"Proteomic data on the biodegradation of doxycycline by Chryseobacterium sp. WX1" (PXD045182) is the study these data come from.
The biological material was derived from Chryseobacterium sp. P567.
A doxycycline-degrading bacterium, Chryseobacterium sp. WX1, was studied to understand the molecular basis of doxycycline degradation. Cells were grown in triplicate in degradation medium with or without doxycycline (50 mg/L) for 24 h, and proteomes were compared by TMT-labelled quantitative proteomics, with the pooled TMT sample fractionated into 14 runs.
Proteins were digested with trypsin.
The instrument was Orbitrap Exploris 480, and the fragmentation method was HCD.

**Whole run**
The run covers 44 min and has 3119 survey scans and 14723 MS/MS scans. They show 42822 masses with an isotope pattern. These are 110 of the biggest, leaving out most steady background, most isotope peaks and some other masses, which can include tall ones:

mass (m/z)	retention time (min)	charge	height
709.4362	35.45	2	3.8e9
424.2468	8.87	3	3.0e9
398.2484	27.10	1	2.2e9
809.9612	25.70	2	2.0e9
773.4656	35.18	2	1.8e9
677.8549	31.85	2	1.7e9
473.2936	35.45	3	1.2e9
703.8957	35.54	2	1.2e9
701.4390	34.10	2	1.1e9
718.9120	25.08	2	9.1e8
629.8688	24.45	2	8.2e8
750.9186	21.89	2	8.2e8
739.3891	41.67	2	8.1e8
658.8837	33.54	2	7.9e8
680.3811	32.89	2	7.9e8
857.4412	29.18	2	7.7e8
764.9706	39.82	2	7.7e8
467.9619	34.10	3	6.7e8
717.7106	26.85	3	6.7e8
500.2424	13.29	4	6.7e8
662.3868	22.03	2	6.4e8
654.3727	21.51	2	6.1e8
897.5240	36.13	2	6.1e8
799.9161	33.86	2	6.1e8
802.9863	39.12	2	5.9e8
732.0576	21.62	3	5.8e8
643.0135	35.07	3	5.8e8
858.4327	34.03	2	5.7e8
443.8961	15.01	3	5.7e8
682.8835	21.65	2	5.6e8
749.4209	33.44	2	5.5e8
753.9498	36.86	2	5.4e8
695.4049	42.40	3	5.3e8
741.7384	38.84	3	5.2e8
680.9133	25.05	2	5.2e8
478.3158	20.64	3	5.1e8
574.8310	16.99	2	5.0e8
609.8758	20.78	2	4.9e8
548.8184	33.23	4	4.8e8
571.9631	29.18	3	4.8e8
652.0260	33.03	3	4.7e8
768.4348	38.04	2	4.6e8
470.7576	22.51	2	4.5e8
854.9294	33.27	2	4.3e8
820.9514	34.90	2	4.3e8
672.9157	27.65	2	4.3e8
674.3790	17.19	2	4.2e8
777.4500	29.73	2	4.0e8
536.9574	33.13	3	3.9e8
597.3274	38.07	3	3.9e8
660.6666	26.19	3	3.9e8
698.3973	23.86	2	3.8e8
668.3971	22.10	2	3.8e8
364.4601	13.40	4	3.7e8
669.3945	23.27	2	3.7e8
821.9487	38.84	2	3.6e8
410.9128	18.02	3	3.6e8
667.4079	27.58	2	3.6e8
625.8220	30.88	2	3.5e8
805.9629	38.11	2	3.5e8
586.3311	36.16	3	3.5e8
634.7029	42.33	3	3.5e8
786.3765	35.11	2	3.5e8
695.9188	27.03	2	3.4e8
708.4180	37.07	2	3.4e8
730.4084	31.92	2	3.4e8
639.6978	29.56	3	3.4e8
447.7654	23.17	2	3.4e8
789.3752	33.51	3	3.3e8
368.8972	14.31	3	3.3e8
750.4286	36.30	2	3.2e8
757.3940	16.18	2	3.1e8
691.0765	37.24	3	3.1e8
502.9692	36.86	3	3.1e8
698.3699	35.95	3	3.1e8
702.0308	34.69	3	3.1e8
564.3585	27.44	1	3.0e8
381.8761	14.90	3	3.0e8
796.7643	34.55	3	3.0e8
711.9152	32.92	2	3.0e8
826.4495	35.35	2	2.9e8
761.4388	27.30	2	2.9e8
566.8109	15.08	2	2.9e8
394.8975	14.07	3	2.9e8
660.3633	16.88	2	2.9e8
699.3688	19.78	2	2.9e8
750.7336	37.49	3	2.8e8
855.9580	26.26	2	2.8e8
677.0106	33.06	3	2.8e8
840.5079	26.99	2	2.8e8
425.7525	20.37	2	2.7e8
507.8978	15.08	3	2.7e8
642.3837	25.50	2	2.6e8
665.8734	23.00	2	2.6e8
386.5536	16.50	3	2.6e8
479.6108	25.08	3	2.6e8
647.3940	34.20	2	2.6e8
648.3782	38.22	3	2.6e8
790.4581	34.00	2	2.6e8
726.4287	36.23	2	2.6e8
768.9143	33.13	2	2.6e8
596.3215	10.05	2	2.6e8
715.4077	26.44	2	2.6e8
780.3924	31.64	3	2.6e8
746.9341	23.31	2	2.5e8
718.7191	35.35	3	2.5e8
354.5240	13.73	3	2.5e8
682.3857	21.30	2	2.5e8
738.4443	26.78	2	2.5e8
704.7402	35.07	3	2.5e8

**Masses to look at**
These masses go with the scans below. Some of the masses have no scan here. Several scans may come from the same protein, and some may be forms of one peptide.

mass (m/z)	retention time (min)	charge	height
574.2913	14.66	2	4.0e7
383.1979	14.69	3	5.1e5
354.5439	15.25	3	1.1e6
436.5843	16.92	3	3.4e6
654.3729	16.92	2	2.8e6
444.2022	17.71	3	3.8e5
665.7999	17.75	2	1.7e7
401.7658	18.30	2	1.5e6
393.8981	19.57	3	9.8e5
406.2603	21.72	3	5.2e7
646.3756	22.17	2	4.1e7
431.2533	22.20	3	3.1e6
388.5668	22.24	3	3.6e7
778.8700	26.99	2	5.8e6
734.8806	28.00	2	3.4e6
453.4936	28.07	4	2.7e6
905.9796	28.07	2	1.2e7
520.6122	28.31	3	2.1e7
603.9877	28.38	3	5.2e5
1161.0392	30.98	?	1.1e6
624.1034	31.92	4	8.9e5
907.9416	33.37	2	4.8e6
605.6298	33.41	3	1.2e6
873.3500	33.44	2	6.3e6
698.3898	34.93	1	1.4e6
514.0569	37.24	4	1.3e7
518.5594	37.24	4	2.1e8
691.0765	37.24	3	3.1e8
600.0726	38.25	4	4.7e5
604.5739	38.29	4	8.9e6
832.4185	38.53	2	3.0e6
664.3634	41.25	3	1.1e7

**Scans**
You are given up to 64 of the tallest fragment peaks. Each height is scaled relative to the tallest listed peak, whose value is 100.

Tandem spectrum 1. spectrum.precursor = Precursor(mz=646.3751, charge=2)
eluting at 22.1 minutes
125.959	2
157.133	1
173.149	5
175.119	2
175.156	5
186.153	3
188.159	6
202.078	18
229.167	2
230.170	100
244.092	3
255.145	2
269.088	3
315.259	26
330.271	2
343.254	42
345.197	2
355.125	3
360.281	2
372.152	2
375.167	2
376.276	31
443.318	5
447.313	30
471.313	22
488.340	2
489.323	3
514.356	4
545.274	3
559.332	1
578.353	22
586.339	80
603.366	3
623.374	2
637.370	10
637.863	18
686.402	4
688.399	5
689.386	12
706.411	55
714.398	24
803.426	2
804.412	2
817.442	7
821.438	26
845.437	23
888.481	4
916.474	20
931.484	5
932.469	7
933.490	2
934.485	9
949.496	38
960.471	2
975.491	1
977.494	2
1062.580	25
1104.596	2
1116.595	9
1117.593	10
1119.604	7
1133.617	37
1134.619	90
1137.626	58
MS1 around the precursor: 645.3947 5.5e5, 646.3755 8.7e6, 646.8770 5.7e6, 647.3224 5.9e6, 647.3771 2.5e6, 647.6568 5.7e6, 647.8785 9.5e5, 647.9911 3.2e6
Matched peaks:
376.276: y1 +K[TMT6plex]
447.313: y2 +A
578.353: y3 +M
706.411: y4 +Q
821.438: y5 +D
949.496: y6 +Q
343.254: b1 +[TMT6plex]-L
471.313: b2 +Q
586.339: b3 +D
714.398: b4 +Q
845.437: b5 +M
916.474: b6 +A
688.399: y4-H2O
689.386: y4-NH3
345.197: y4-NH3 2+
803.426: y5-H2O
804.412: y5-NH3
931.484: y6-H2O
932.469: y6-NH3
315.259: a1
443.318: a2
686.402: a4
817.442: a5
888.481: a6
637.370: parent-H2O 2+
637.863: parent-NH3 2+
244.092: internal QD
372.152: internal QDQ
230.170: intact tag
Possible sequences:
1) [TMT6plex]-LQDQMAK[TMT6plex]: 99%

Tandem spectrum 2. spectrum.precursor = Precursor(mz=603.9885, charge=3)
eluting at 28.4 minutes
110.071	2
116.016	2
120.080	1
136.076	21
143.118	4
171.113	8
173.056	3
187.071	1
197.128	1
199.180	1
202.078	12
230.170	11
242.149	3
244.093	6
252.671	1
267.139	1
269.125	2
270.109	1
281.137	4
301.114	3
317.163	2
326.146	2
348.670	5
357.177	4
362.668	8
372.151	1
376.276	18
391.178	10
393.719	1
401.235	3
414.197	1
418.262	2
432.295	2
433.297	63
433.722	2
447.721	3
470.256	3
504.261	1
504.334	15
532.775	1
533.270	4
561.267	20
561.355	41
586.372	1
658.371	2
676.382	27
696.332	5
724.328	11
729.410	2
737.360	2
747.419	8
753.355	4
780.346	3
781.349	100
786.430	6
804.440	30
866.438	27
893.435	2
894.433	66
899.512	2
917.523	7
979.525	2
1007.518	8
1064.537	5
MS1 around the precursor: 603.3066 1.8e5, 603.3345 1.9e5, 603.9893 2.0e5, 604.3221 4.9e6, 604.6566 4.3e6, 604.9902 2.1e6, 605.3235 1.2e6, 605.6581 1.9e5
Matched peaks:
376.276: y1 +K[TMT6plex]
433.297: y2 +G
504.334: y3 +A
252.671: y3 2+
561.355: y4 +G
401.235: b2 +[TMT6plex]-GN
561.267: b3 +C[Carbamidomethyl]
724.328: b4 +Y
781.349: b5 +G
894.433: b6 +I
1007.518: b7 +I
1064.537: b8 +G
658.371: y5-NH3
729.410: y6-NH3
786.430: y7-NH3
393.719: y7-NH3 2+
899.512: y8-NH3
533.270: a3
696.332: a4
753.355: a5
866.438: a6
979.525: a7
143.118: internal GI-CO
171.113: internal GI
242.149: internal IGA
136.076: imm(Y)
230.170: intact tag
Possible sequences:
1) [TMT6plex]-GNC[Carbamidomethyl]YGIIGANGAGK[TMT6plex]: 90%

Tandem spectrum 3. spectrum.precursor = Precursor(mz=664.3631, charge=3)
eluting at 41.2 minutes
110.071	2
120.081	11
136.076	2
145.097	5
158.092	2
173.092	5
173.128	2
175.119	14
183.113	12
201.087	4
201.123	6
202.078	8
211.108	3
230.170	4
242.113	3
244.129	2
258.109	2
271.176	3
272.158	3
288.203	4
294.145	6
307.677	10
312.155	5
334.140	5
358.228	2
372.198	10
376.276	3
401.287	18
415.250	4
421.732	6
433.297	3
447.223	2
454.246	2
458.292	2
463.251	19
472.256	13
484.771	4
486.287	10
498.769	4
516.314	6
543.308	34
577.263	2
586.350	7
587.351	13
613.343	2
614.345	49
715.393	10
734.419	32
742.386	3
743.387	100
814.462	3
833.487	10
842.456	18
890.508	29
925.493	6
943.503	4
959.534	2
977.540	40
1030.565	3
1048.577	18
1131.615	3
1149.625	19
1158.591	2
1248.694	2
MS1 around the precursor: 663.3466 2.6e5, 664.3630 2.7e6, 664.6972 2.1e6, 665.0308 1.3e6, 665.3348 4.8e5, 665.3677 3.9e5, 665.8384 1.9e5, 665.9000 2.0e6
Matched peaks:
175.119: y1 +R
288.203: y2 +L
401.287: y3 +I
516.314: y4 +D
587.351: y5 +A
734.419: y6 +F
833.487: y7 +V
890.508: y8 +G
977.540: y9 +S
1048.577: y10 +A
1149.625: y11 +T
1248.694: y12 +V
358.228: b2 +[TMT6plex]-GA
415.250: b3 +G
486.287: b4 +A
543.308: b5 +G
614.345: b6 +A
743.387: b7 +E
842.456: b8 +V
943.503: b9 +T
1158.591: b12 +ASG
158.092: y1-NH3
271.176: y2-NH3
959.534: y9-H2O
1030.565: y10-H2O
1131.615: y11-H2O
925.493: b9-H2O
458.292: a4
586.350: a6
715.393: a7
814.462: a8
145.097: internal TA-CO
173.092: internal TA
173.128: internal VT-CO
183.113: internal VT-H2O
201.087: internal AE
201.123: internal VT
244.129: internal SGV
258.109: internal GAE
272.158: internal VTA
334.140: internal FAD
447.223: internal FADI
120.081: imm(F)
230.170: intact tag
Possible sequences:
1) [TMT6plex]-GAGAGAEVTASGVFADILR: 99%

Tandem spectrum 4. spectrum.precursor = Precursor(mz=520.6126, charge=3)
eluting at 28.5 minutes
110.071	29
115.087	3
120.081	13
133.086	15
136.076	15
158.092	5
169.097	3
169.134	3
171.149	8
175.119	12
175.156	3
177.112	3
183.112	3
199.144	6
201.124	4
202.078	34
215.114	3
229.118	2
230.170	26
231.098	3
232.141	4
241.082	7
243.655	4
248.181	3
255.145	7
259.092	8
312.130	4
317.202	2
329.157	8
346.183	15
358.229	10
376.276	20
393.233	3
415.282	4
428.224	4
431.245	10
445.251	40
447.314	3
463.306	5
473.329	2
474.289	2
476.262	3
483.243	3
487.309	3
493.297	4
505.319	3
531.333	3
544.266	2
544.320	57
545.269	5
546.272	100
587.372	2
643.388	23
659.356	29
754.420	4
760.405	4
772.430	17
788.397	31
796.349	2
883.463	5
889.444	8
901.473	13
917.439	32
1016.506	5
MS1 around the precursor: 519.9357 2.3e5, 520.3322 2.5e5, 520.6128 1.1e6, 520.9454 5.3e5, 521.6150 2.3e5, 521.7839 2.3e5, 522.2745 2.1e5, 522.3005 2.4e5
Matched peaks:
175.119: y1 +R
232.141: y2 +G
346.183: y3 +N
445.251: y4 +V
544.320: y5 +V
643.388: y6 +V
772.430: y7 +E
901.473: y8 +E
317.202: b1 +[TMT6plex]-S
431.245: b2 +N
546.272: b3 +N[Deamidated]
659.356: b4 +I
788.397: b5 +E
917.439: b6 +E
1016.506: b7 +V
158.092: y1-NH3
215.114: y2-NH3
329.157: y3-NH3
428.224: y4-NH3
754.420: y7-H2O
883.463: y8-H2O
760.405: a5
889.444: a6
171.149: internal VV-CO
199.144: internal VV
201.124: internal N[Deamidated]I-CO
229.118: internal N[Deamidated]I
231.098: internal EE-CO
241.082: internal EE-H2O
259.092: internal EE
230.170: intact tag
Possible sequences:
1) [TMT6plex]-SNN[Deamidated]IEEVVVNGR: 95%

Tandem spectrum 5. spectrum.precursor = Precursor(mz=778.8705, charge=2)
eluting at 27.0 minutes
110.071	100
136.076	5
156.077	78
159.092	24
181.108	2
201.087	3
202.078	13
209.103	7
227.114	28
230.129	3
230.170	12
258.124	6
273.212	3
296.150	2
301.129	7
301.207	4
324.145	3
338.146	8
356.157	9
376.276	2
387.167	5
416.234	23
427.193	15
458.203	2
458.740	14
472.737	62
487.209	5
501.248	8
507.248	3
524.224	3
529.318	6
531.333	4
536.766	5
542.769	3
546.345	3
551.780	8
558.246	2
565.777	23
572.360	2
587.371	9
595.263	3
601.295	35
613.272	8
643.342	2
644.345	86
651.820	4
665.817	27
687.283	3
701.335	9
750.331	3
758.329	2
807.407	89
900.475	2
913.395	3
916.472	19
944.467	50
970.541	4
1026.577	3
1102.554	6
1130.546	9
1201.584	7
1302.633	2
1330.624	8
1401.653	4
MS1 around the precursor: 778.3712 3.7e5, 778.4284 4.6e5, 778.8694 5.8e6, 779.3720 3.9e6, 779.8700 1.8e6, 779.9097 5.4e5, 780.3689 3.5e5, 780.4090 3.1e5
Matched peaks:
156.077: y1 +H
227.114: y2 +A
356.157: y3 +E
427.193: y4 +A
613.272: y5 +W
750.331: y6 +H
913.395: y7 +Y
301.207: b1 +[TMT6plex]-A
416.234: b2 +D
529.318: b3 +I
644.345: b4 +D
807.407: b5 +Y
944.467: b6 +H
472.737: b6 2+
1130.546: b7 +W
565.777: b7 2+
1201.584: b8 +A
601.295: b8 2+
1330.624: b9 +E
665.817: b9 2+
1401.653: b10 +A
701.335: b10 2+
209.103: y2-H2O
338.146: y3-H2O
595.263: y5-H2O
273.212: a1
916.472: a6
1102.554: a7
1302.633: a9
201.087: internal AE
230.129: internal WA-CO
258.124: internal WA
296.150: internal HW-CO
301.129: internal YH
324.145: internal HW
387.167: internal WAE
458.203: internal WAEA
487.209: internal YHW
524.224: internal HWAE
558.246: internal YHWA
110.071: imm(H)
136.076: imm(Y)
159.092: imm(W)
230.170: intact tag
Possible sequences:
1) [TMT6plex]-ADIDYHWAEAH: 99%

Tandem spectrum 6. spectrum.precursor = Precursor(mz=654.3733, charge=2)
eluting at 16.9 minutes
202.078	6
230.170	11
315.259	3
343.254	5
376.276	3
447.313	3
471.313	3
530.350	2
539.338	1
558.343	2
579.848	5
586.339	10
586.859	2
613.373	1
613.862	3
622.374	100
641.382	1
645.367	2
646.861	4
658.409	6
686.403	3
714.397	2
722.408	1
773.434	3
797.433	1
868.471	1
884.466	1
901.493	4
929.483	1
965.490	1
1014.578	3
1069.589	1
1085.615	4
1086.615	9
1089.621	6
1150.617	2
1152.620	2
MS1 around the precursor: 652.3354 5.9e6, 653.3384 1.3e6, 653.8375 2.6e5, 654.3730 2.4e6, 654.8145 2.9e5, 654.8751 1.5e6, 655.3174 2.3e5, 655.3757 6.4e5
Against scan 1, this peptide measures about 16.00 Da heavier. Recurring here: that scan's b1, b2, b3, b4, y1 and y2. Shifted by that mass: scan 1's y4 to 722.408, y6 to 965.490.
Matched peaks:
376.276: y1 +K[TMT6plex]
447.313: y2 +A
722.408: y4 +QM[Oxidation]
965.490: y6 +QD
343.254: b1 +[TMT6plex]-L
471.313: b2 +Q
586.339: b3 +D
714.397: b4 +Q
530.350: y3-CH4SO
658.409: y4-CH4SO
773.434: y5-CH4SO
901.493: y6-CH4SO
797.433: b5-CH4SO
868.471: b6-CH4SO
315.259: a1
558.343: a3
686.403: a4
622.374: parent-CH4SO 2+
645.367: parent-H2O 2+
230.170: intact tag
Possible sequences:
1) [TMT6plex]-LQDQM[Oxidation]AK[TMT6plex]: 99%

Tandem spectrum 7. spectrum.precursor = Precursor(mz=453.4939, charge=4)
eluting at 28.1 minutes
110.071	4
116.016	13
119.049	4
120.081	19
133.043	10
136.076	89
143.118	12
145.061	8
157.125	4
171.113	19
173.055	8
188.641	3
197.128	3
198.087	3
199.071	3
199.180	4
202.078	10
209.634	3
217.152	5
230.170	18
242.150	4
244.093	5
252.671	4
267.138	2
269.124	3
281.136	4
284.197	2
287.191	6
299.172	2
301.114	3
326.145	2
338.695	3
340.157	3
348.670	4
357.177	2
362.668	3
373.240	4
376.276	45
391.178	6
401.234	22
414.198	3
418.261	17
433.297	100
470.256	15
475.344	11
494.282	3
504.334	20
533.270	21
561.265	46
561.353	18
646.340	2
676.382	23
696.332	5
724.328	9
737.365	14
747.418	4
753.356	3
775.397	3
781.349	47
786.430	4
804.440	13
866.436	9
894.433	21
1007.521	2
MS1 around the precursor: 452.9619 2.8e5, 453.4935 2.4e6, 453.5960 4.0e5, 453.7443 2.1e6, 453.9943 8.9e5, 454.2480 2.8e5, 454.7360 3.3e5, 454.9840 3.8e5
Against scan 2, this peptide measures about 1.00 Da heavier. Shared peaks include that scan's b5, b6, b7, y1, y2, y3, y3 2+ and y4.
Matched peaks:
376.276: y1 +K[TMT6plex]
188.641: y1 2+
433.297: y2 +G
217.152: y2 2+
504.334: y3 +A
252.671: y3 2+
561.353: y4 +G
676.382: y5 +N[Deamidated]
338.695: y5 2+
747.418: y6 +A
804.440: y7 +G
287.191: b1 +[TMT6plex]-G
401.234: b2 +N
561.265: b3 +C[Carbamidomethyl]
724.328: b4 +Y
781.349: b5 +G
894.433: b6 +I
1007.521: b7 +I
373.240: a2
533.270: a3
696.332: a4
753.356: a5
866.436: a6
143.118: internal GI-CO
145.061: internal N[Deamidated]G-CO
171.113: internal GI
173.055: internal N[Deamidated]G
242.150: internal IGA
244.093: internal GAN[Deamidated]
284.197: internal GII
301.114: internal GAN[Deamidated]G
357.177: internal IGAN[Deamidated]
133.043: imm(C(cam))
136.076: imm(Y)
230.170: intact tag
Possible sequences:
1) [TMT6plex]-GNC[Carbamidomethyl]YGIIGAN[Deamidated]GAGK[TMT6plex]: 99%

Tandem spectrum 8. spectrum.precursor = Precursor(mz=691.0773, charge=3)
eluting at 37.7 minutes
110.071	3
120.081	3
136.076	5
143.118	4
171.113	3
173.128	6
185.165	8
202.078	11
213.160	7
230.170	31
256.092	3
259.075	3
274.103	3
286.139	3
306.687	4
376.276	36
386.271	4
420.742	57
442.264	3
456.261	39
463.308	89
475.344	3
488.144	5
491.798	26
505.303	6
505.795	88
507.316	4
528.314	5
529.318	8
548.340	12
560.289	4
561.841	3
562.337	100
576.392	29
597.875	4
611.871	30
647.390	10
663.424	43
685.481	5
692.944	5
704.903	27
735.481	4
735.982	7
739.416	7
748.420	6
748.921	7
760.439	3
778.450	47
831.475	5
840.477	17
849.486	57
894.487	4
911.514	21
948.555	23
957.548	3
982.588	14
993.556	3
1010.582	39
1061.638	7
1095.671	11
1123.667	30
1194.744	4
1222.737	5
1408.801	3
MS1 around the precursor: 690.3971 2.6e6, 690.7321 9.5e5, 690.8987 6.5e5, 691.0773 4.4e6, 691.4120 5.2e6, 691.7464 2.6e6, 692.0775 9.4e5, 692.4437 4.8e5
Matched peaks:
376.276: y1 +K[TMT6plex]
463.308: y2 +S
576.392: y3 +I
663.424: y4 +S
778.450: y5 +D
849.486: y6 +A
948.555: y7 +V
1061.638: y8 +L
386.271: b1 +[TMT6plex]-R
306.687: b3 2+ +PE
840.477: b5 +LD
420.742: b5 2+
911.514: b6 +A
456.261: b6 2+
1010.582: b7 +V
505.795: b7 2+
1123.667: b8 +L
562.337: b8 2+
1222.737: b9 +V
611.871: b9 2+
647.390: b10 2+ +A
1408.801: b11 +D
704.903: b11 2+
748.420: b12 2+ +S
760.439: y5-H2O
831.475: y6-H2O
894.487: b6-NH3
993.556: b7-NH3
739.416: b12-H2O 2+
982.588: a7
1095.671: a8
1194.744: a9
143.118: internal AV-CO
171.113: internal AV
185.165: internal VL-CO
213.160: internal VL
256.092: internal ADS-H2O
274.103: internal ADS
286.139: internal DAV
230.170: intact tag
748.921: b12 2+ 13C
Possible sequences:
1) [TMT6plex]-RPELDAVLVADSISK[TMT6plex]: 99%

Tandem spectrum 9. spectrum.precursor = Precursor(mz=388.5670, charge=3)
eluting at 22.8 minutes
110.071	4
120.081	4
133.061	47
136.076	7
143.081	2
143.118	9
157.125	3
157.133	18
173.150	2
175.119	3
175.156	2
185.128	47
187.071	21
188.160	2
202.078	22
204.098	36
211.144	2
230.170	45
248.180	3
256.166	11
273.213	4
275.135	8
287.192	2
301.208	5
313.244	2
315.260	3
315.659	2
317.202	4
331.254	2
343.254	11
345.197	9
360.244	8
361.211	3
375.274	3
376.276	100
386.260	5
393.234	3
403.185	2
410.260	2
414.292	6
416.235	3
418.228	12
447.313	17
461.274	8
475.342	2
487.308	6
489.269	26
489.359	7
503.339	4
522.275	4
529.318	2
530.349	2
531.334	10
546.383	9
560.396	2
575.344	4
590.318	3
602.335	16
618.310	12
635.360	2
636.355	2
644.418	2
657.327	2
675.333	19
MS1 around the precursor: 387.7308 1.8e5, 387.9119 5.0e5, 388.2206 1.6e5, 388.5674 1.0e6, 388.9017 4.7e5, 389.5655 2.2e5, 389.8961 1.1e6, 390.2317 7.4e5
Matched peaks:
376.276: y1 +K[TMT6plex]
489.359: y2 +I
546.383: y3 +G
361.211: b1 +[TMT6plex]-M
418.228: b2 +G
489.269: b3 +A
618.310: b4 +E
675.333: b5 +G
657.327: b5-H2O
461.274: a3
590.318: a4
230.170: intact tag
Possible sequences:
1) [TMT6plex]-MGAEGIK[TMT6plex]: 98%

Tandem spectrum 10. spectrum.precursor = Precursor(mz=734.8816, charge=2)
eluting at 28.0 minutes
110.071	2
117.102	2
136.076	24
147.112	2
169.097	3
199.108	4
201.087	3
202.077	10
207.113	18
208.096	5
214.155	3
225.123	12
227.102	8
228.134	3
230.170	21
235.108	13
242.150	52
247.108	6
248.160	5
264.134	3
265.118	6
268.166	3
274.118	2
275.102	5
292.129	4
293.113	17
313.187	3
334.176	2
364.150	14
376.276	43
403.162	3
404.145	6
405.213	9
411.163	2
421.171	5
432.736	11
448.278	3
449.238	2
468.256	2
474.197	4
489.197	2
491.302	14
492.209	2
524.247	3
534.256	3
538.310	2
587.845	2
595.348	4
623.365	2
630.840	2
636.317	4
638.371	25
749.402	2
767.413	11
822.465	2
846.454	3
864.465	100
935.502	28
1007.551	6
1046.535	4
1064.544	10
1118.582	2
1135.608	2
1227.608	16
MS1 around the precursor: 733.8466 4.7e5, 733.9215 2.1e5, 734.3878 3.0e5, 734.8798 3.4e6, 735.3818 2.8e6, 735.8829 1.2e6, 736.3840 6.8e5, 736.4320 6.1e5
Matched peaks:
376.276: y1 +K[TMT6plex]
491.302: y2 +D
638.371: y3 +F
767.413: y4 +E
864.465: y5 +P
432.736: y5 2+
935.502: y6 +A
468.256: y6 2+
1064.544: y7 +E
1227.608: y8 +Y
242.150: b2 +LQ
405.213: b3 +Y
534.256: b4 +E
749.402: y4-H2O
846.454: y5-H2O
1046.535: y7-H2O
225.123: b2-NH3
214.155: a2
169.097: internal AP
199.108: internal PE-CO
201.087: internal EA
227.102: internal PE
264.134: internal QY-CO
265.118: internal YE-CO
275.102: internal YE-H2O
292.129: internal QY
293.113: internal YE
364.150: internal YEA
403.162: internal QYE-H2O
421.171: internal QYE
489.197: internal PEFD
492.209: internal QYEA
136.076: imm(Y)
230.170: intact tag
Possible sequences:
1) LQYEAPEFDK[TMT6plex]: 99%

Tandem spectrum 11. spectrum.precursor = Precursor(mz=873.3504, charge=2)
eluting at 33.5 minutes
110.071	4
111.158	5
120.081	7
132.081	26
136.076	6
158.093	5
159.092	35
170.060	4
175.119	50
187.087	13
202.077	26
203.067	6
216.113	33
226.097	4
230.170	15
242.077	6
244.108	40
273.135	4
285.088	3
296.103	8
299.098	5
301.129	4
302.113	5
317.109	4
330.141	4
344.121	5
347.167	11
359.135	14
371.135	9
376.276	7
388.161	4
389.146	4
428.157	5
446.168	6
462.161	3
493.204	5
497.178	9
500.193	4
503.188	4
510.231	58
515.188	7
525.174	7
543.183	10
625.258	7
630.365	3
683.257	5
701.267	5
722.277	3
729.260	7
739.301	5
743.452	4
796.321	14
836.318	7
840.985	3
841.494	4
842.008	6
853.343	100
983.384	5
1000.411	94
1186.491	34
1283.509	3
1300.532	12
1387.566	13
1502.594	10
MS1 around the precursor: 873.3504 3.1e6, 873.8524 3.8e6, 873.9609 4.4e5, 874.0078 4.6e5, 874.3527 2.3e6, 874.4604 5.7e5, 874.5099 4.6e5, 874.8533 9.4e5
Matched peaks:
175.119: y1 +R
347.167: y3 +GD
510.231: y4 +Y
625.258: y5 +D
739.301: y6 +N
796.321: y7 +G
853.343: y8 +G
1000.411: y9 +F
1186.491: y10 +W
1300.532: y11 +N
1387.566: y12 +S
1502.594: y13 +D
244.108: b2 +GW
359.135: b3 +D
446.168: b4 +S
158.093: y1-NH3
330.141: y3-NH3
493.204: y4-NH3
722.277: y6-NH3
836.318: y8-NH3
983.384: y9-NH3
1283.509: y11-NH3
226.097: b2-H2O
428.157: b4-H2O
543.183: b5-NH3
729.260: b6-NH3
216.113: a2
203.067: internal DS
273.135: internal NW-CO
299.098: internal DSN-H2O
301.129: internal NW
302.113: internal WD
317.109: internal DSN
344.121: internal GGND
371.135: internal WDS-H2O
388.161: internal SNW
389.146: internal WDS
503.188: internal WDSN
120.081: imm(F)
136.076: imm(Y)
159.092: imm(W)
Possible sequences:
1) GWDSNWFGGNDYGDR: 98%

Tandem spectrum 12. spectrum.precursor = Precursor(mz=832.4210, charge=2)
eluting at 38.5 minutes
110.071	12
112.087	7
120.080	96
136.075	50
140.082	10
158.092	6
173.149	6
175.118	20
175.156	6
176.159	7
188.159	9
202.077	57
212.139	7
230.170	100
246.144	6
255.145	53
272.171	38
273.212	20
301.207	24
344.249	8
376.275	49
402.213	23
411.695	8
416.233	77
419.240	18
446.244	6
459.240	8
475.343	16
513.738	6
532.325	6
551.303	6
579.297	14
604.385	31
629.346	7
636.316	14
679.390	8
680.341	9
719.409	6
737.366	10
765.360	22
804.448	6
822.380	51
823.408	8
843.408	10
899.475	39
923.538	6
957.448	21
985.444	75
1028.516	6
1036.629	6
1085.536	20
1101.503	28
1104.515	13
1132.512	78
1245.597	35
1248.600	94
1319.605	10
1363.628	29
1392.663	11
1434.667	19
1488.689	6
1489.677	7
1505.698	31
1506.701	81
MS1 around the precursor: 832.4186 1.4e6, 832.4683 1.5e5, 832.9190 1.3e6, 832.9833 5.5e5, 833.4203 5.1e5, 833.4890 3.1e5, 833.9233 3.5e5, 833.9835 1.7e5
Matched peaks:
175.118: y1 +R
272.171: y2 +P
419.240: y3 +F
532.325: y4 +I
679.390: y5 +F
899.475: y7 +GY
1028.516: y8 +E
1085.536: y9 +G
1248.600: y10 +Y
1363.628: y11 +D
301.207: b1 +[TMT6plex]-A
416.233: b2 +D
579.297: b3 +Y
636.316: b4 +G
765.360: b5 +E
822.380: b6 +G
985.444: b7 +Y
1132.512: b8 +F
1245.597: b9 +I
1392.663: b10 +F
158.092: y1-NH3
255.145: y2-NH3
402.213: y3-NH3
273.212: a1
551.303: a3
737.366: a5
957.448: a7
1104.515: a8
823.408: parent-H2O 2+
112.087: imm(R-NH3)
120.080: imm(F)
136.075: imm(Y)
230.170: intact tag
Possible sequences:
1) [TMT6plex]-ADYGEGYFIFPR: 99%

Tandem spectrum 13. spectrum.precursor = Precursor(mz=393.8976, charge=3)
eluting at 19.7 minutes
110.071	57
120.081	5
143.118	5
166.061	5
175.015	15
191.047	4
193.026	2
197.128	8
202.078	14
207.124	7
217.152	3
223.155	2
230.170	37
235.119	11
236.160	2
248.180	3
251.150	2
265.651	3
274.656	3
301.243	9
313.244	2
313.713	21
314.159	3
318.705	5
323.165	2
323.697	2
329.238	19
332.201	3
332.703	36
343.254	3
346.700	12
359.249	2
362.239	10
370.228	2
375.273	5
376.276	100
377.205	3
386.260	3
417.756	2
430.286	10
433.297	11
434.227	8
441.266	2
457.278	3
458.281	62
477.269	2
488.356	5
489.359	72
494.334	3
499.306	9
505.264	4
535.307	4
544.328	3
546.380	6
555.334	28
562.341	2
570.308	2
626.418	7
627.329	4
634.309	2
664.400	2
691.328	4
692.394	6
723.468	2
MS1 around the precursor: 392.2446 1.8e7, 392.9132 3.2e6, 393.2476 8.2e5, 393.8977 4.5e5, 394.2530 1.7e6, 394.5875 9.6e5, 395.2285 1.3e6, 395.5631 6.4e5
Against scan 9, this peptide measures about 15.99 Da heavier. Shared peaks include scan 9's y1, y2 and y3. Shifted by that mass: that scan's b1 to 377.205, b2 to 434.227, b3 to 505.264, b4 to 634.309, b5 to 691.328.
Matched peaks:
376.276: y1 +K[TMT6plex]
489.359: y2 +I
546.380: y3 +G
377.205: b1 +[TMT6plex]-M[Oxidation]
434.227: b2 +G
505.264: b3 +A
634.309: b4 +E
691.328: b5 +G
359.249: y1-NH3
370.228: b2-CH4SO
441.266: b3-CH4SO
570.308: b4-CH4SO
627.329: b5-CH4SO
477.269: a3
230.170: intact tag
Possible sequences:
1) [TMT6plex]-M[Oxidation]GAEGIK[TMT6plex]: 99%

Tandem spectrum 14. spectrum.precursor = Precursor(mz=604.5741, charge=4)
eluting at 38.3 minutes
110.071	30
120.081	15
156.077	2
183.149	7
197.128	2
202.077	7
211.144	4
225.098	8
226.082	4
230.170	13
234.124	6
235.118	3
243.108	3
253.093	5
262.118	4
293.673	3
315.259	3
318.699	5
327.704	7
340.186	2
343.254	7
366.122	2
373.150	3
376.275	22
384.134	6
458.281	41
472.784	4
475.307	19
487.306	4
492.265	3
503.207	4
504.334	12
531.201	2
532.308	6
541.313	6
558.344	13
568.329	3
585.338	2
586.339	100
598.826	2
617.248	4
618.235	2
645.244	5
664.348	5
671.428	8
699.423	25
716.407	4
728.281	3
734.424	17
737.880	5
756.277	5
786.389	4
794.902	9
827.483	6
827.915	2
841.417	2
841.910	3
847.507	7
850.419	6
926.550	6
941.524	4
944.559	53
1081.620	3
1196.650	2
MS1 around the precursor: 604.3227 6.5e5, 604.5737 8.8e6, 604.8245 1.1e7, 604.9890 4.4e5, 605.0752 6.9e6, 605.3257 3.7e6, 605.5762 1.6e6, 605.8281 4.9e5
Matched peaks:
376.275: y1 +K[TMT6plex]
504.334: y2 +Q
734.424: y4 +ET
847.507: y5 +I
944.559: y6 +P
472.784: y6 2+
1081.620: y7 +H
541.313: y7 2+
1196.650: y8 +D
598.826: y8 2+
664.348: y9 2+ +M
737.880: y10 2+ +F
794.902: y11 2+ +N
343.254: b1 +[TMT6plex]-I
458.281: b2 +D
586.339: b3 +Q
699.423: b4 +I
827.483: b5 +Q
941.524: b6 +N
487.306: y2-NH3
716.407: y4-H2O
926.550: y6-H2O
532.308: y7-H2O 2+
786.389: y11-NH3 2+
850.419: y12-NH3 2+
568.329: b3-H2O
315.259: a1
558.344: a3
671.428: a4
183.149: internal PI-CO
211.144: internal PI
225.098: internal DH-CO
234.124: internal NF-CO
235.118: internal HP
243.108: internal QN
253.093: internal DH
262.118: internal NF
340.186: internal PIE
384.134: internal MDH
531.201: internal FMDH
110.071: imm(H)
120.081: imm(F)
230.170: intact tag
Possible sequences:
1) [TMT6plex]-IDQIQNFMDHPIETQK[TMT6plex]: 99%

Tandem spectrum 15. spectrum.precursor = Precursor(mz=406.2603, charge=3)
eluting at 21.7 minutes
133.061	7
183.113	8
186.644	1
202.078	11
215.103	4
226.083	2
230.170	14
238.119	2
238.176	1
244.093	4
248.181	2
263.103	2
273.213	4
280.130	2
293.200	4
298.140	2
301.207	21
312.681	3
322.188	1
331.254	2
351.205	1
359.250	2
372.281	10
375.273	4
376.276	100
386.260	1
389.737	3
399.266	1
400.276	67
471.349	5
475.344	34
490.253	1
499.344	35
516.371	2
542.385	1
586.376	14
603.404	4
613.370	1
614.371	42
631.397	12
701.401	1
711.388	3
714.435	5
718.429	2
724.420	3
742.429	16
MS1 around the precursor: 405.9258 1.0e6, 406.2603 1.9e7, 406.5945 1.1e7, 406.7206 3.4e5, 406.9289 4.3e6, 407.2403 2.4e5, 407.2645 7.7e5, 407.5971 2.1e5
Matched peaks:
376.276: y1 +K[TMT6plex]
475.344: y2 +V
238.176: y2 2+
603.404: y3 +Q
718.429: y4 +D
301.207: b1 +[TMT6plex]-A
400.276: b2 +V
499.344: b3 +V
614.371: b4 +D
742.429: b5 +Q
359.250: y1-NH3
586.376: y3-NH3
701.401: y4-NH3
351.205: y4-NH3 2+
724.420: b5-H2O
273.213: a1
372.281: a2
471.349: a3
714.435: a5
215.103: internal VD
244.093: internal DQ
230.170: intact tag
Possible sequences:
1) [TMT6plex]-AVVDQVK[TMT6plex]: 99%

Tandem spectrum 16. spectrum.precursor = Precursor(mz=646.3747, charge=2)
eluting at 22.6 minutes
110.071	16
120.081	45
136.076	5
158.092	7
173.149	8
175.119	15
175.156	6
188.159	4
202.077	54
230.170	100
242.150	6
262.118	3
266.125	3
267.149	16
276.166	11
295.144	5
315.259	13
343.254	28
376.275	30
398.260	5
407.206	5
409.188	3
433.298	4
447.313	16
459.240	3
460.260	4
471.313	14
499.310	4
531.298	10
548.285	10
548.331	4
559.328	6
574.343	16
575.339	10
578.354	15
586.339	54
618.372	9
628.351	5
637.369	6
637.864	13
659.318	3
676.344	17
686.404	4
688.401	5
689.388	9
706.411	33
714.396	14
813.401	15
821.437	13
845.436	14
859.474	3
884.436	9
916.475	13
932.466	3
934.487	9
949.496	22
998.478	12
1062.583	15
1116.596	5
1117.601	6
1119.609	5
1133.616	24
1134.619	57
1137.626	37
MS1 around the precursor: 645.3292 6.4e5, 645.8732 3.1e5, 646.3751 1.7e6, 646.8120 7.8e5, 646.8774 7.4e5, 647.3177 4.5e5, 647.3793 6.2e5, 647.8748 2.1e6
Same precursor as scan 1. Shared peaks include scan 1's b5, b6, y1, y2, y3, y4, y5 and y6.
Matched peaks:
376.275: y1 +K[TMT6plex]
447.313: y2 +A
578.354: y3 +M
706.411: y4 +Q
821.437: y5 +D
949.496: y6 +Q
343.254: b1 +[TMT6plex]-L
471.313: b2 +Q
586.339: b3 +D
714.396: b4 +Q
845.436: b5 +M
916.475: b6 +A
688.401: y4-H2O
689.388: y4-NH3
932.466: y6-NH3
315.259: a1
686.404: a4
637.369: parent-H2O 2+
637.864: parent-NH3 2+
230.170: intact tag
Possible sequences:
1) [TMT6plex]-LQDQMAK[TMT6plex]: 99%

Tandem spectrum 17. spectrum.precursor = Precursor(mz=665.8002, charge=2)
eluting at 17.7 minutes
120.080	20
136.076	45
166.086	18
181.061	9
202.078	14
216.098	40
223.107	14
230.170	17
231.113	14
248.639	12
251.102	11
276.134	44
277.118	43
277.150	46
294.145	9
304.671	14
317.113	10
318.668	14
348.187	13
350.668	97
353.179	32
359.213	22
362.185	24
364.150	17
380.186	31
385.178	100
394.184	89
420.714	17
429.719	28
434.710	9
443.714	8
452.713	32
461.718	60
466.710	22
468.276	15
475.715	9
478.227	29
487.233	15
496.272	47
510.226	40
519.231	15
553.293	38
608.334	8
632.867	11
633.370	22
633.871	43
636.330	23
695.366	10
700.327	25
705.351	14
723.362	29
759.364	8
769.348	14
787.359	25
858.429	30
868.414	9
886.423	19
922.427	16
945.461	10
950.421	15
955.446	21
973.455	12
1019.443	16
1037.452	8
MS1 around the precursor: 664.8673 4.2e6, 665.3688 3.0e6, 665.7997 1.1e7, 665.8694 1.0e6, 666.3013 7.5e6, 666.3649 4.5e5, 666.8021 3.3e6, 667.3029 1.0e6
Matched peaks:
166.086: y1 +F
294.145: y2 +Q
359.213: b1 +[TMT6plex]-E
496.272: b2 +H
553.293: b3 +G
700.327: b4 +M[Oxidation]
350.668: b4 2+
787.359: b5 +S
394.184: b5 2+
950.421: b6 +Y
475.715: b6 2+
1037.452: b7 +S
519.231: b7 2+
276.134: y2-H2O
277.118: y2-NH3
364.150: y3-NH3
636.330: b4-CH4SO
723.362: b5-CH4SO
769.348: b5-H2O
385.178: b5-H2O 2+
886.423: b6-CH4SO
466.710: b6-H2O 2+
973.455: b7-CH4SO
1019.443: b7-H2O
510.226: b7-H2O 2+
468.276: a2
759.364: a5
922.427: a6
216.098: internal SQ
223.107: internal SY-CO
251.102: internal SY
120.080: imm(F)
136.076: imm(Y)
230.170: intact tag
Possible sequences:
1) [TMT6plex]-EHGM[Oxidation]SYSQF: 99%

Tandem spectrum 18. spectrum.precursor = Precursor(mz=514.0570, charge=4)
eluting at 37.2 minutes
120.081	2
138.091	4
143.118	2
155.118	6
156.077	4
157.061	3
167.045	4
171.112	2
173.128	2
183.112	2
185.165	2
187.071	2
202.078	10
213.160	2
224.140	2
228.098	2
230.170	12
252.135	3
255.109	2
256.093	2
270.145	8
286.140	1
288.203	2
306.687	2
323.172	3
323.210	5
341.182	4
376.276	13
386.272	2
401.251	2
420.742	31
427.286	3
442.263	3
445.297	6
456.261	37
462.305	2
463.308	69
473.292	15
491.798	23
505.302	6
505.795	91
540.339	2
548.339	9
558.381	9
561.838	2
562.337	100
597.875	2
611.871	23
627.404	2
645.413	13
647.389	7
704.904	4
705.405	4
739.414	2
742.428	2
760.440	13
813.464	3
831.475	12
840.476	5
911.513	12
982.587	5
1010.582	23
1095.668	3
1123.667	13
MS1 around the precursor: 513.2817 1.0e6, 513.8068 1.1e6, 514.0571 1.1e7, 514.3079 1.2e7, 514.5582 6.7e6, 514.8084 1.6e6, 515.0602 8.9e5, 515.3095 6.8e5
Compared with scan 8, the neutral mass is about 18.01 Da lighter. The peaks in common include that scan's b7 2+, b8, b8 2+, b9 2+, b10 2+, b11 2+, y1 and y2. Shifted by that mass, divided by the ion's charge: that scan's b12 2+ to 739.414, y4 to 645.413, y5 to 760.440, y6 to 831.475.
Matched peaks:
376.276: y1 +K[TMT6plex]
463.308: y2 +S
645.413: y4 +S[Dehydrated]I
323.210: y4 2+
760.440: y5 +D
831.475: y6 +A
386.272: b1 +[TMT6plex]-R
306.687: b3 2+ +PE
840.476: b5 +LD
420.742: b5 2+
911.513: b6 +A
456.261: b6 2+
1010.582: b7 +V
505.795: b7 2+
1123.667: b8 +L
562.337: b8 2+
611.871: b9 2+ +V
647.389: b10 2+ +A
704.904: b11 2+ +D
739.414: b12 2+ +S[Dehydrated]
445.297: y2-H2O
558.381: y3-H2O
627.404: y4-H2O
742.428: y5-H2O
813.464: y6-H2O
982.587: a7
1095.668: a8
143.118: internal AV-CO
155.118: internal S[Dehydrated]I-CO
171.112: internal AV
183.112: internal S[Dehydrated]I
185.165: internal VL-CO
187.071: internal DA
213.160: internal VL
252.135: internal S[Dehydrated]IS-H2O
256.093: internal ADS[Dehydrated]
270.145: internal S[Dehydrated]IS
286.140: internal DAV
230.170: intact tag
705.405: b11 2+ 13C
Possible sequences:
1) [TMT6plex]-RPELDAVLVADS[Dehydrated]ISK[TMT6plex]: 65%
2) [TMT6plex]-RPELDAVLVADSIS[Dehydrated]K[TMT6plex]: 20%

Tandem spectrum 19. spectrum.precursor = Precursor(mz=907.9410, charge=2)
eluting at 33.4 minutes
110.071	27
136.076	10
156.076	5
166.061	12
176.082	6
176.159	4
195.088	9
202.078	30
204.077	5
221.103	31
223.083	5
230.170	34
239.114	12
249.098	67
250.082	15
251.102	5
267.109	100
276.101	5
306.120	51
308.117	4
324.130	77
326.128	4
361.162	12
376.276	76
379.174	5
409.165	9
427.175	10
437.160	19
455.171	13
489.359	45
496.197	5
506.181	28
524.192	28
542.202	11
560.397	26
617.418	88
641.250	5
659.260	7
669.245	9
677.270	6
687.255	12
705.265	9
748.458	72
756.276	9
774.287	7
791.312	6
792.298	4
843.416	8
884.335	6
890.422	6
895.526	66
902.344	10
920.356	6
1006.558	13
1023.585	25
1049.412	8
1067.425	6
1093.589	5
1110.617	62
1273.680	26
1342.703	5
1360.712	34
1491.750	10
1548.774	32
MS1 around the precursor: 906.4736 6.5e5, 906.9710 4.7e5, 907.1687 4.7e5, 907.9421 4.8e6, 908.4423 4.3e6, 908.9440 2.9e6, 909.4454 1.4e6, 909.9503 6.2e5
Matched peaks:
376.276: y1 +K[TMT6plex]
489.359: y2 +L
560.397: y3 +A
617.418: y4 +G
748.458: y5 +M
895.526: y6 +F
1023.585: y7 +Q
1110.617: y8 +S
1273.680: y9 +Y
1360.712: y10 +S
1491.750: y11 +M
1548.774: y12 +G
843.416: y13 2+ +H
267.109: b2 +EH
324.130: b3 +G
455.171: b4 +M
542.202: b5 +S
705.265: b6 +Y
792.298: b7 +S
920.356: b8 +Q
1067.425: b9 +F
1006.558: y7-NH3
1093.589: y8-NH3
1342.703: y10-H2O
249.098: b2-H2O
306.120: b3-H2O
437.160: b4-H2O
524.192: b5-H2O
687.255: b6-H2O
774.287: b7-H2O
902.344: b8-H2O
1049.412: b9-H2O
239.114: a2
427.175: a4
677.270: a6
195.088: internal HG
251.102: internal SY
276.101: internal GMS
326.128: internal HGM
110.071: imm(H)
136.076: imm(Y)
230.170: intact tag
Possible sequences:
1) EHGMSYSQFMGALK[TMT6plex]: 99%

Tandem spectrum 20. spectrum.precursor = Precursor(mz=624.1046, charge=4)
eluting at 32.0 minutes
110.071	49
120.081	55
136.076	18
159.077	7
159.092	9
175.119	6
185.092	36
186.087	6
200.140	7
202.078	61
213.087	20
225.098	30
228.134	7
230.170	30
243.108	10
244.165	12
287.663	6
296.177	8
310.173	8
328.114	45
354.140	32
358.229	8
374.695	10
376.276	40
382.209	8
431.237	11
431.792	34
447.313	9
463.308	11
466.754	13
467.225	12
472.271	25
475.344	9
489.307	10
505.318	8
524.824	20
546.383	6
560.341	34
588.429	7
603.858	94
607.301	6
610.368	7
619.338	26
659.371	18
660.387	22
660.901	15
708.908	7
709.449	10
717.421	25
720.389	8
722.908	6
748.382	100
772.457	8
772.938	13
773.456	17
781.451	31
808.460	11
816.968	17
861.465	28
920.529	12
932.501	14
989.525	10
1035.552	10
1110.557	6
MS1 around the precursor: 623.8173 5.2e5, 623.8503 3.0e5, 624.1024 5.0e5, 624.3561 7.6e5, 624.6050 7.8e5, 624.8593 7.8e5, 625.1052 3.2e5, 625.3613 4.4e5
Matched peaks:
376.276: y1 +K[TMT6plex]
505.318: y2 +E
431.792: y3 2+ +K[TMT6plex]
489.307: y4 2+ +D
524.824: y5 2+ +A
560.341: y6 2+ +A
603.858: y7 2+ +S
717.421: y9 2+ +NL
781.451: y11 2+ +GA
816.968: y12 2+ +A
358.229: b1 +[TMT6plex]-Q
472.271: b2 +N
619.338: b3 +F
748.382: b4 +E
861.465: b5 +I
932.501: b6 +A
989.525: b7 +G
708.908: y9-NH3 2+
772.938: y11-NH3 2+
808.460: y12-NH3 2+
720.389: a4
159.077: internal SA
186.087: internal AN
200.140: internal NL-CO
228.134: internal NL
243.108: internal GAN
120.081: imm(F)
230.170: intact tag
Possible sequences:
1) [TMT6plex]-QNFEIAGANLSAADK[TMT6plex]EK[TMT6plex]: 99%

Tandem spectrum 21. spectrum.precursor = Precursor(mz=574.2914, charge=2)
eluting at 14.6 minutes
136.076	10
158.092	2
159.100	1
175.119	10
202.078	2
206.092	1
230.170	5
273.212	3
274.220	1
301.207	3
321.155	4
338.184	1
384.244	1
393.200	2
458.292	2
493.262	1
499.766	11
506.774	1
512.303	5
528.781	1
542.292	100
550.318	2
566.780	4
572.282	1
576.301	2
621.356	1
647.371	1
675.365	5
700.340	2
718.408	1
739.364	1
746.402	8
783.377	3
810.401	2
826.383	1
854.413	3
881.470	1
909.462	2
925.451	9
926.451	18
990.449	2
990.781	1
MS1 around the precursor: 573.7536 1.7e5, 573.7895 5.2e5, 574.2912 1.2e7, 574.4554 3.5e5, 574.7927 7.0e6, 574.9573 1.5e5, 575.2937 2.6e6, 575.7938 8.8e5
Matched peaks:
175.119: y1 +R
338.184: y2 +Y
572.282: y4 +YA
700.340: y5 +Q
301.207: b1 +[TMT6plex]-A
576.301: b3 +M[Oxidation]Q
739.364: b4 +Y
810.401: b5 +A
158.092: y1-NH3
321.155: y2-NH3
783.377: y6-CH4SO
384.244: b2-CH4SO
512.303: b3-CH4SO
675.365: b4-CH4SO
746.402: b5-CH4SO
909.462: b6-CH4SO
273.212: a1
542.292: parent-CH4SO 2+
136.076: imm(Y)
230.170: intact tag
Possible sequences:
1) [TMT6plex]-AM[Oxidation]QYAYR: 99%

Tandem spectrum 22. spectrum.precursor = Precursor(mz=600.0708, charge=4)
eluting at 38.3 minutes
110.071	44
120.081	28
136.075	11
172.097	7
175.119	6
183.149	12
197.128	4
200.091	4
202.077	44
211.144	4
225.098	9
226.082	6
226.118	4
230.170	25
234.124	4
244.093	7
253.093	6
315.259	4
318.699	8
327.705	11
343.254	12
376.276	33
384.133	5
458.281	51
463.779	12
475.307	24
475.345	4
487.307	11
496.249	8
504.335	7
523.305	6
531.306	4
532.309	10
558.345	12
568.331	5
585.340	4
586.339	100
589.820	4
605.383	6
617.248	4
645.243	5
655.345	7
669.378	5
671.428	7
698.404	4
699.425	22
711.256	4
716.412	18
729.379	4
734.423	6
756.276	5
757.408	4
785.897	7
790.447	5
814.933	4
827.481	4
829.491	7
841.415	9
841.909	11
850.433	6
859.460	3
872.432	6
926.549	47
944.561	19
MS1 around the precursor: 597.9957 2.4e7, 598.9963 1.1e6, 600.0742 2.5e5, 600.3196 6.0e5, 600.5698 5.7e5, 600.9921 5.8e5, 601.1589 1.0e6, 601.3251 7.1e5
Matched peaks: none
Possible sequences: none found

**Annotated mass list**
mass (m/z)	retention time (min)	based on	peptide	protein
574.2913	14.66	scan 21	[TMT6plex]-AM[Oxidation]QYAYR	rplT
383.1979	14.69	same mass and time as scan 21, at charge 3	[TMT6plex]-AM[Oxidation]QYAYR	rplT
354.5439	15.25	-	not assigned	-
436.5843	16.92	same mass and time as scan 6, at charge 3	[TMT6plex]-LQDQM[Oxidation]AK[TMT6plex]	M3 family peptidase (A0A411DPH5)
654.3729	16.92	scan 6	[TMT6plex]-LQDQM[Oxidation]AK[TMT6plex]	M3 family peptidase (A0A411DPH5)
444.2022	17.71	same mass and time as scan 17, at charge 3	[TMT6plex]-EHGM[Oxidation]SYSQF	rplT
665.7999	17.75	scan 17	[TMT6plex]-EHGM[Oxidation]SYSQF	rplT
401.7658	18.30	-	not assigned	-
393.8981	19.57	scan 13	[TMT6plex]-M[Oxidation]GAEGIK[TMT6plex]	rpsC
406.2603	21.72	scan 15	[TMT6plex]-AVVDQVK[TMT6plex]	rplT
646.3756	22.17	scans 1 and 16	[TMT6plex]-LQDQMAK[TMT6plex]	M3 family peptidase (A0A411DPH5)
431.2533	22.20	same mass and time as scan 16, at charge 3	[TMT6plex]-LQDQMAK[TMT6plex]	M3 family peptidase (A0A411DPH5)
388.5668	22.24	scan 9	[TMT6plex]-MGAEGIK[TMT6plex]	rpsC
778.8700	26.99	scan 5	[TMT6plex]-ADIDYHWAEAH	rpsC
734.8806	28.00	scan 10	LQYEAPEFDK[TMT6plex]	M3 family peptidase (A0A411DPH5)
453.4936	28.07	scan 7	[TMT6plex]-GNC[Carbamidomethyl]YGIIGAN[Deamidated]GAGK[TMT6plex]	Probable ATP-binding protein YbiT (A0AAD1DX06)
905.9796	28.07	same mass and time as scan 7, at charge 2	[TMT6plex]-GNC[Carbamidomethyl]YGIIGAN[Deamidated]GAGK[TMT6plex]	Probable ATP-binding protein YbiT (A0AAD1DX06)
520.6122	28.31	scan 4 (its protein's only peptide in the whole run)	[TMT6plex]-SNN[Deamidated]IEEVVVNGR	TonB-dependent siderophore receptor (A0AAD0YV23) (rests on one peptide)
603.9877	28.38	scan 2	[TMT6plex]-GNC[Carbamidomethyl]YGIIGANGAGK[TMT6plex]	Probable ATP-binding protein YbiT (A0AAD1DX06)
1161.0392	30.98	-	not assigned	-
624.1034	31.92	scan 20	[TMT6plex]-QNFEIAGANLSAADK[TMT6plex]EK[TMT6plex]	M3 family peptidase (A0A411DPH5)
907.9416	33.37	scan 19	EHGMSYSQFMGALK[TMT6plex]	rplT
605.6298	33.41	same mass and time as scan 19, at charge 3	EHGMSYSQFMGALK[TMT6plex]	rplT
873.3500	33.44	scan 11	GWDSNWFGGNDYGDR	rpsC
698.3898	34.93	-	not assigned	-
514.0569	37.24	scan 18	[TMT6plex]-RPELDAVLVADS[Dehydrated]ISK[TMT6plex] (site uncertain)	rpsC
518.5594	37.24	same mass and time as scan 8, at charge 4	[TMT6plex]-RPELDAVLVADSISK[TMT6plex]	rpsC
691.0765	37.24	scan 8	[TMT6plex]-RPELDAVLVADSISK[TMT6plex]	rpsC
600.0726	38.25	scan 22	not assigned	-
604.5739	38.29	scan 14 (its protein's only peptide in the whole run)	[TMT6plex]-IDQIQNFMDHPIETQK[TMT6plex]	GH3 auxin-responsive promoter family protein (A0ABN7CFY2) (rests on one peptide)
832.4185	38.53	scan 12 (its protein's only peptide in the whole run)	[TMT6plex]-ADYGEGYFIFPR	Pyridoxal phosphate-dependent aminotransferase family protein (A0AAD0YU77) (rests on one peptide)
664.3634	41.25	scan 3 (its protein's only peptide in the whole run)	[TMT6plex]-GAGAGAEVTASGVFADILR	Aspartate kinase (A0A1N7LQG4) (rests on one peptide)

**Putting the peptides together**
- Scans 1, 6, 10, 16 and 20: 3 peptides of M3 family peptidase (EU348_13950, A0A411DPH5, Chryseobacterium indologenes). These scans cover residues 49-58, 173-189 and 318-324 of its 713 residues.
- Scans 5, 8, 9, 11, 13 and 18: 4 peptides of Small ribosomal subunit protein uS3 (rpsC, A0A1Z3W7F5, Chryseobacterium indologenes). These scans cover residues 17-31, 107-121, 143-149 and 179-189 of its 249 residues.
- Scans 15, 17, 19 and 21: 4 peptides of Large ribosomal subunit protein bL20 (rplT, A0A1Z3W0L1, Chryseobacterium indologenes). These scans cover residues 42-48, 71-84 and 108-114 of its 114 residues.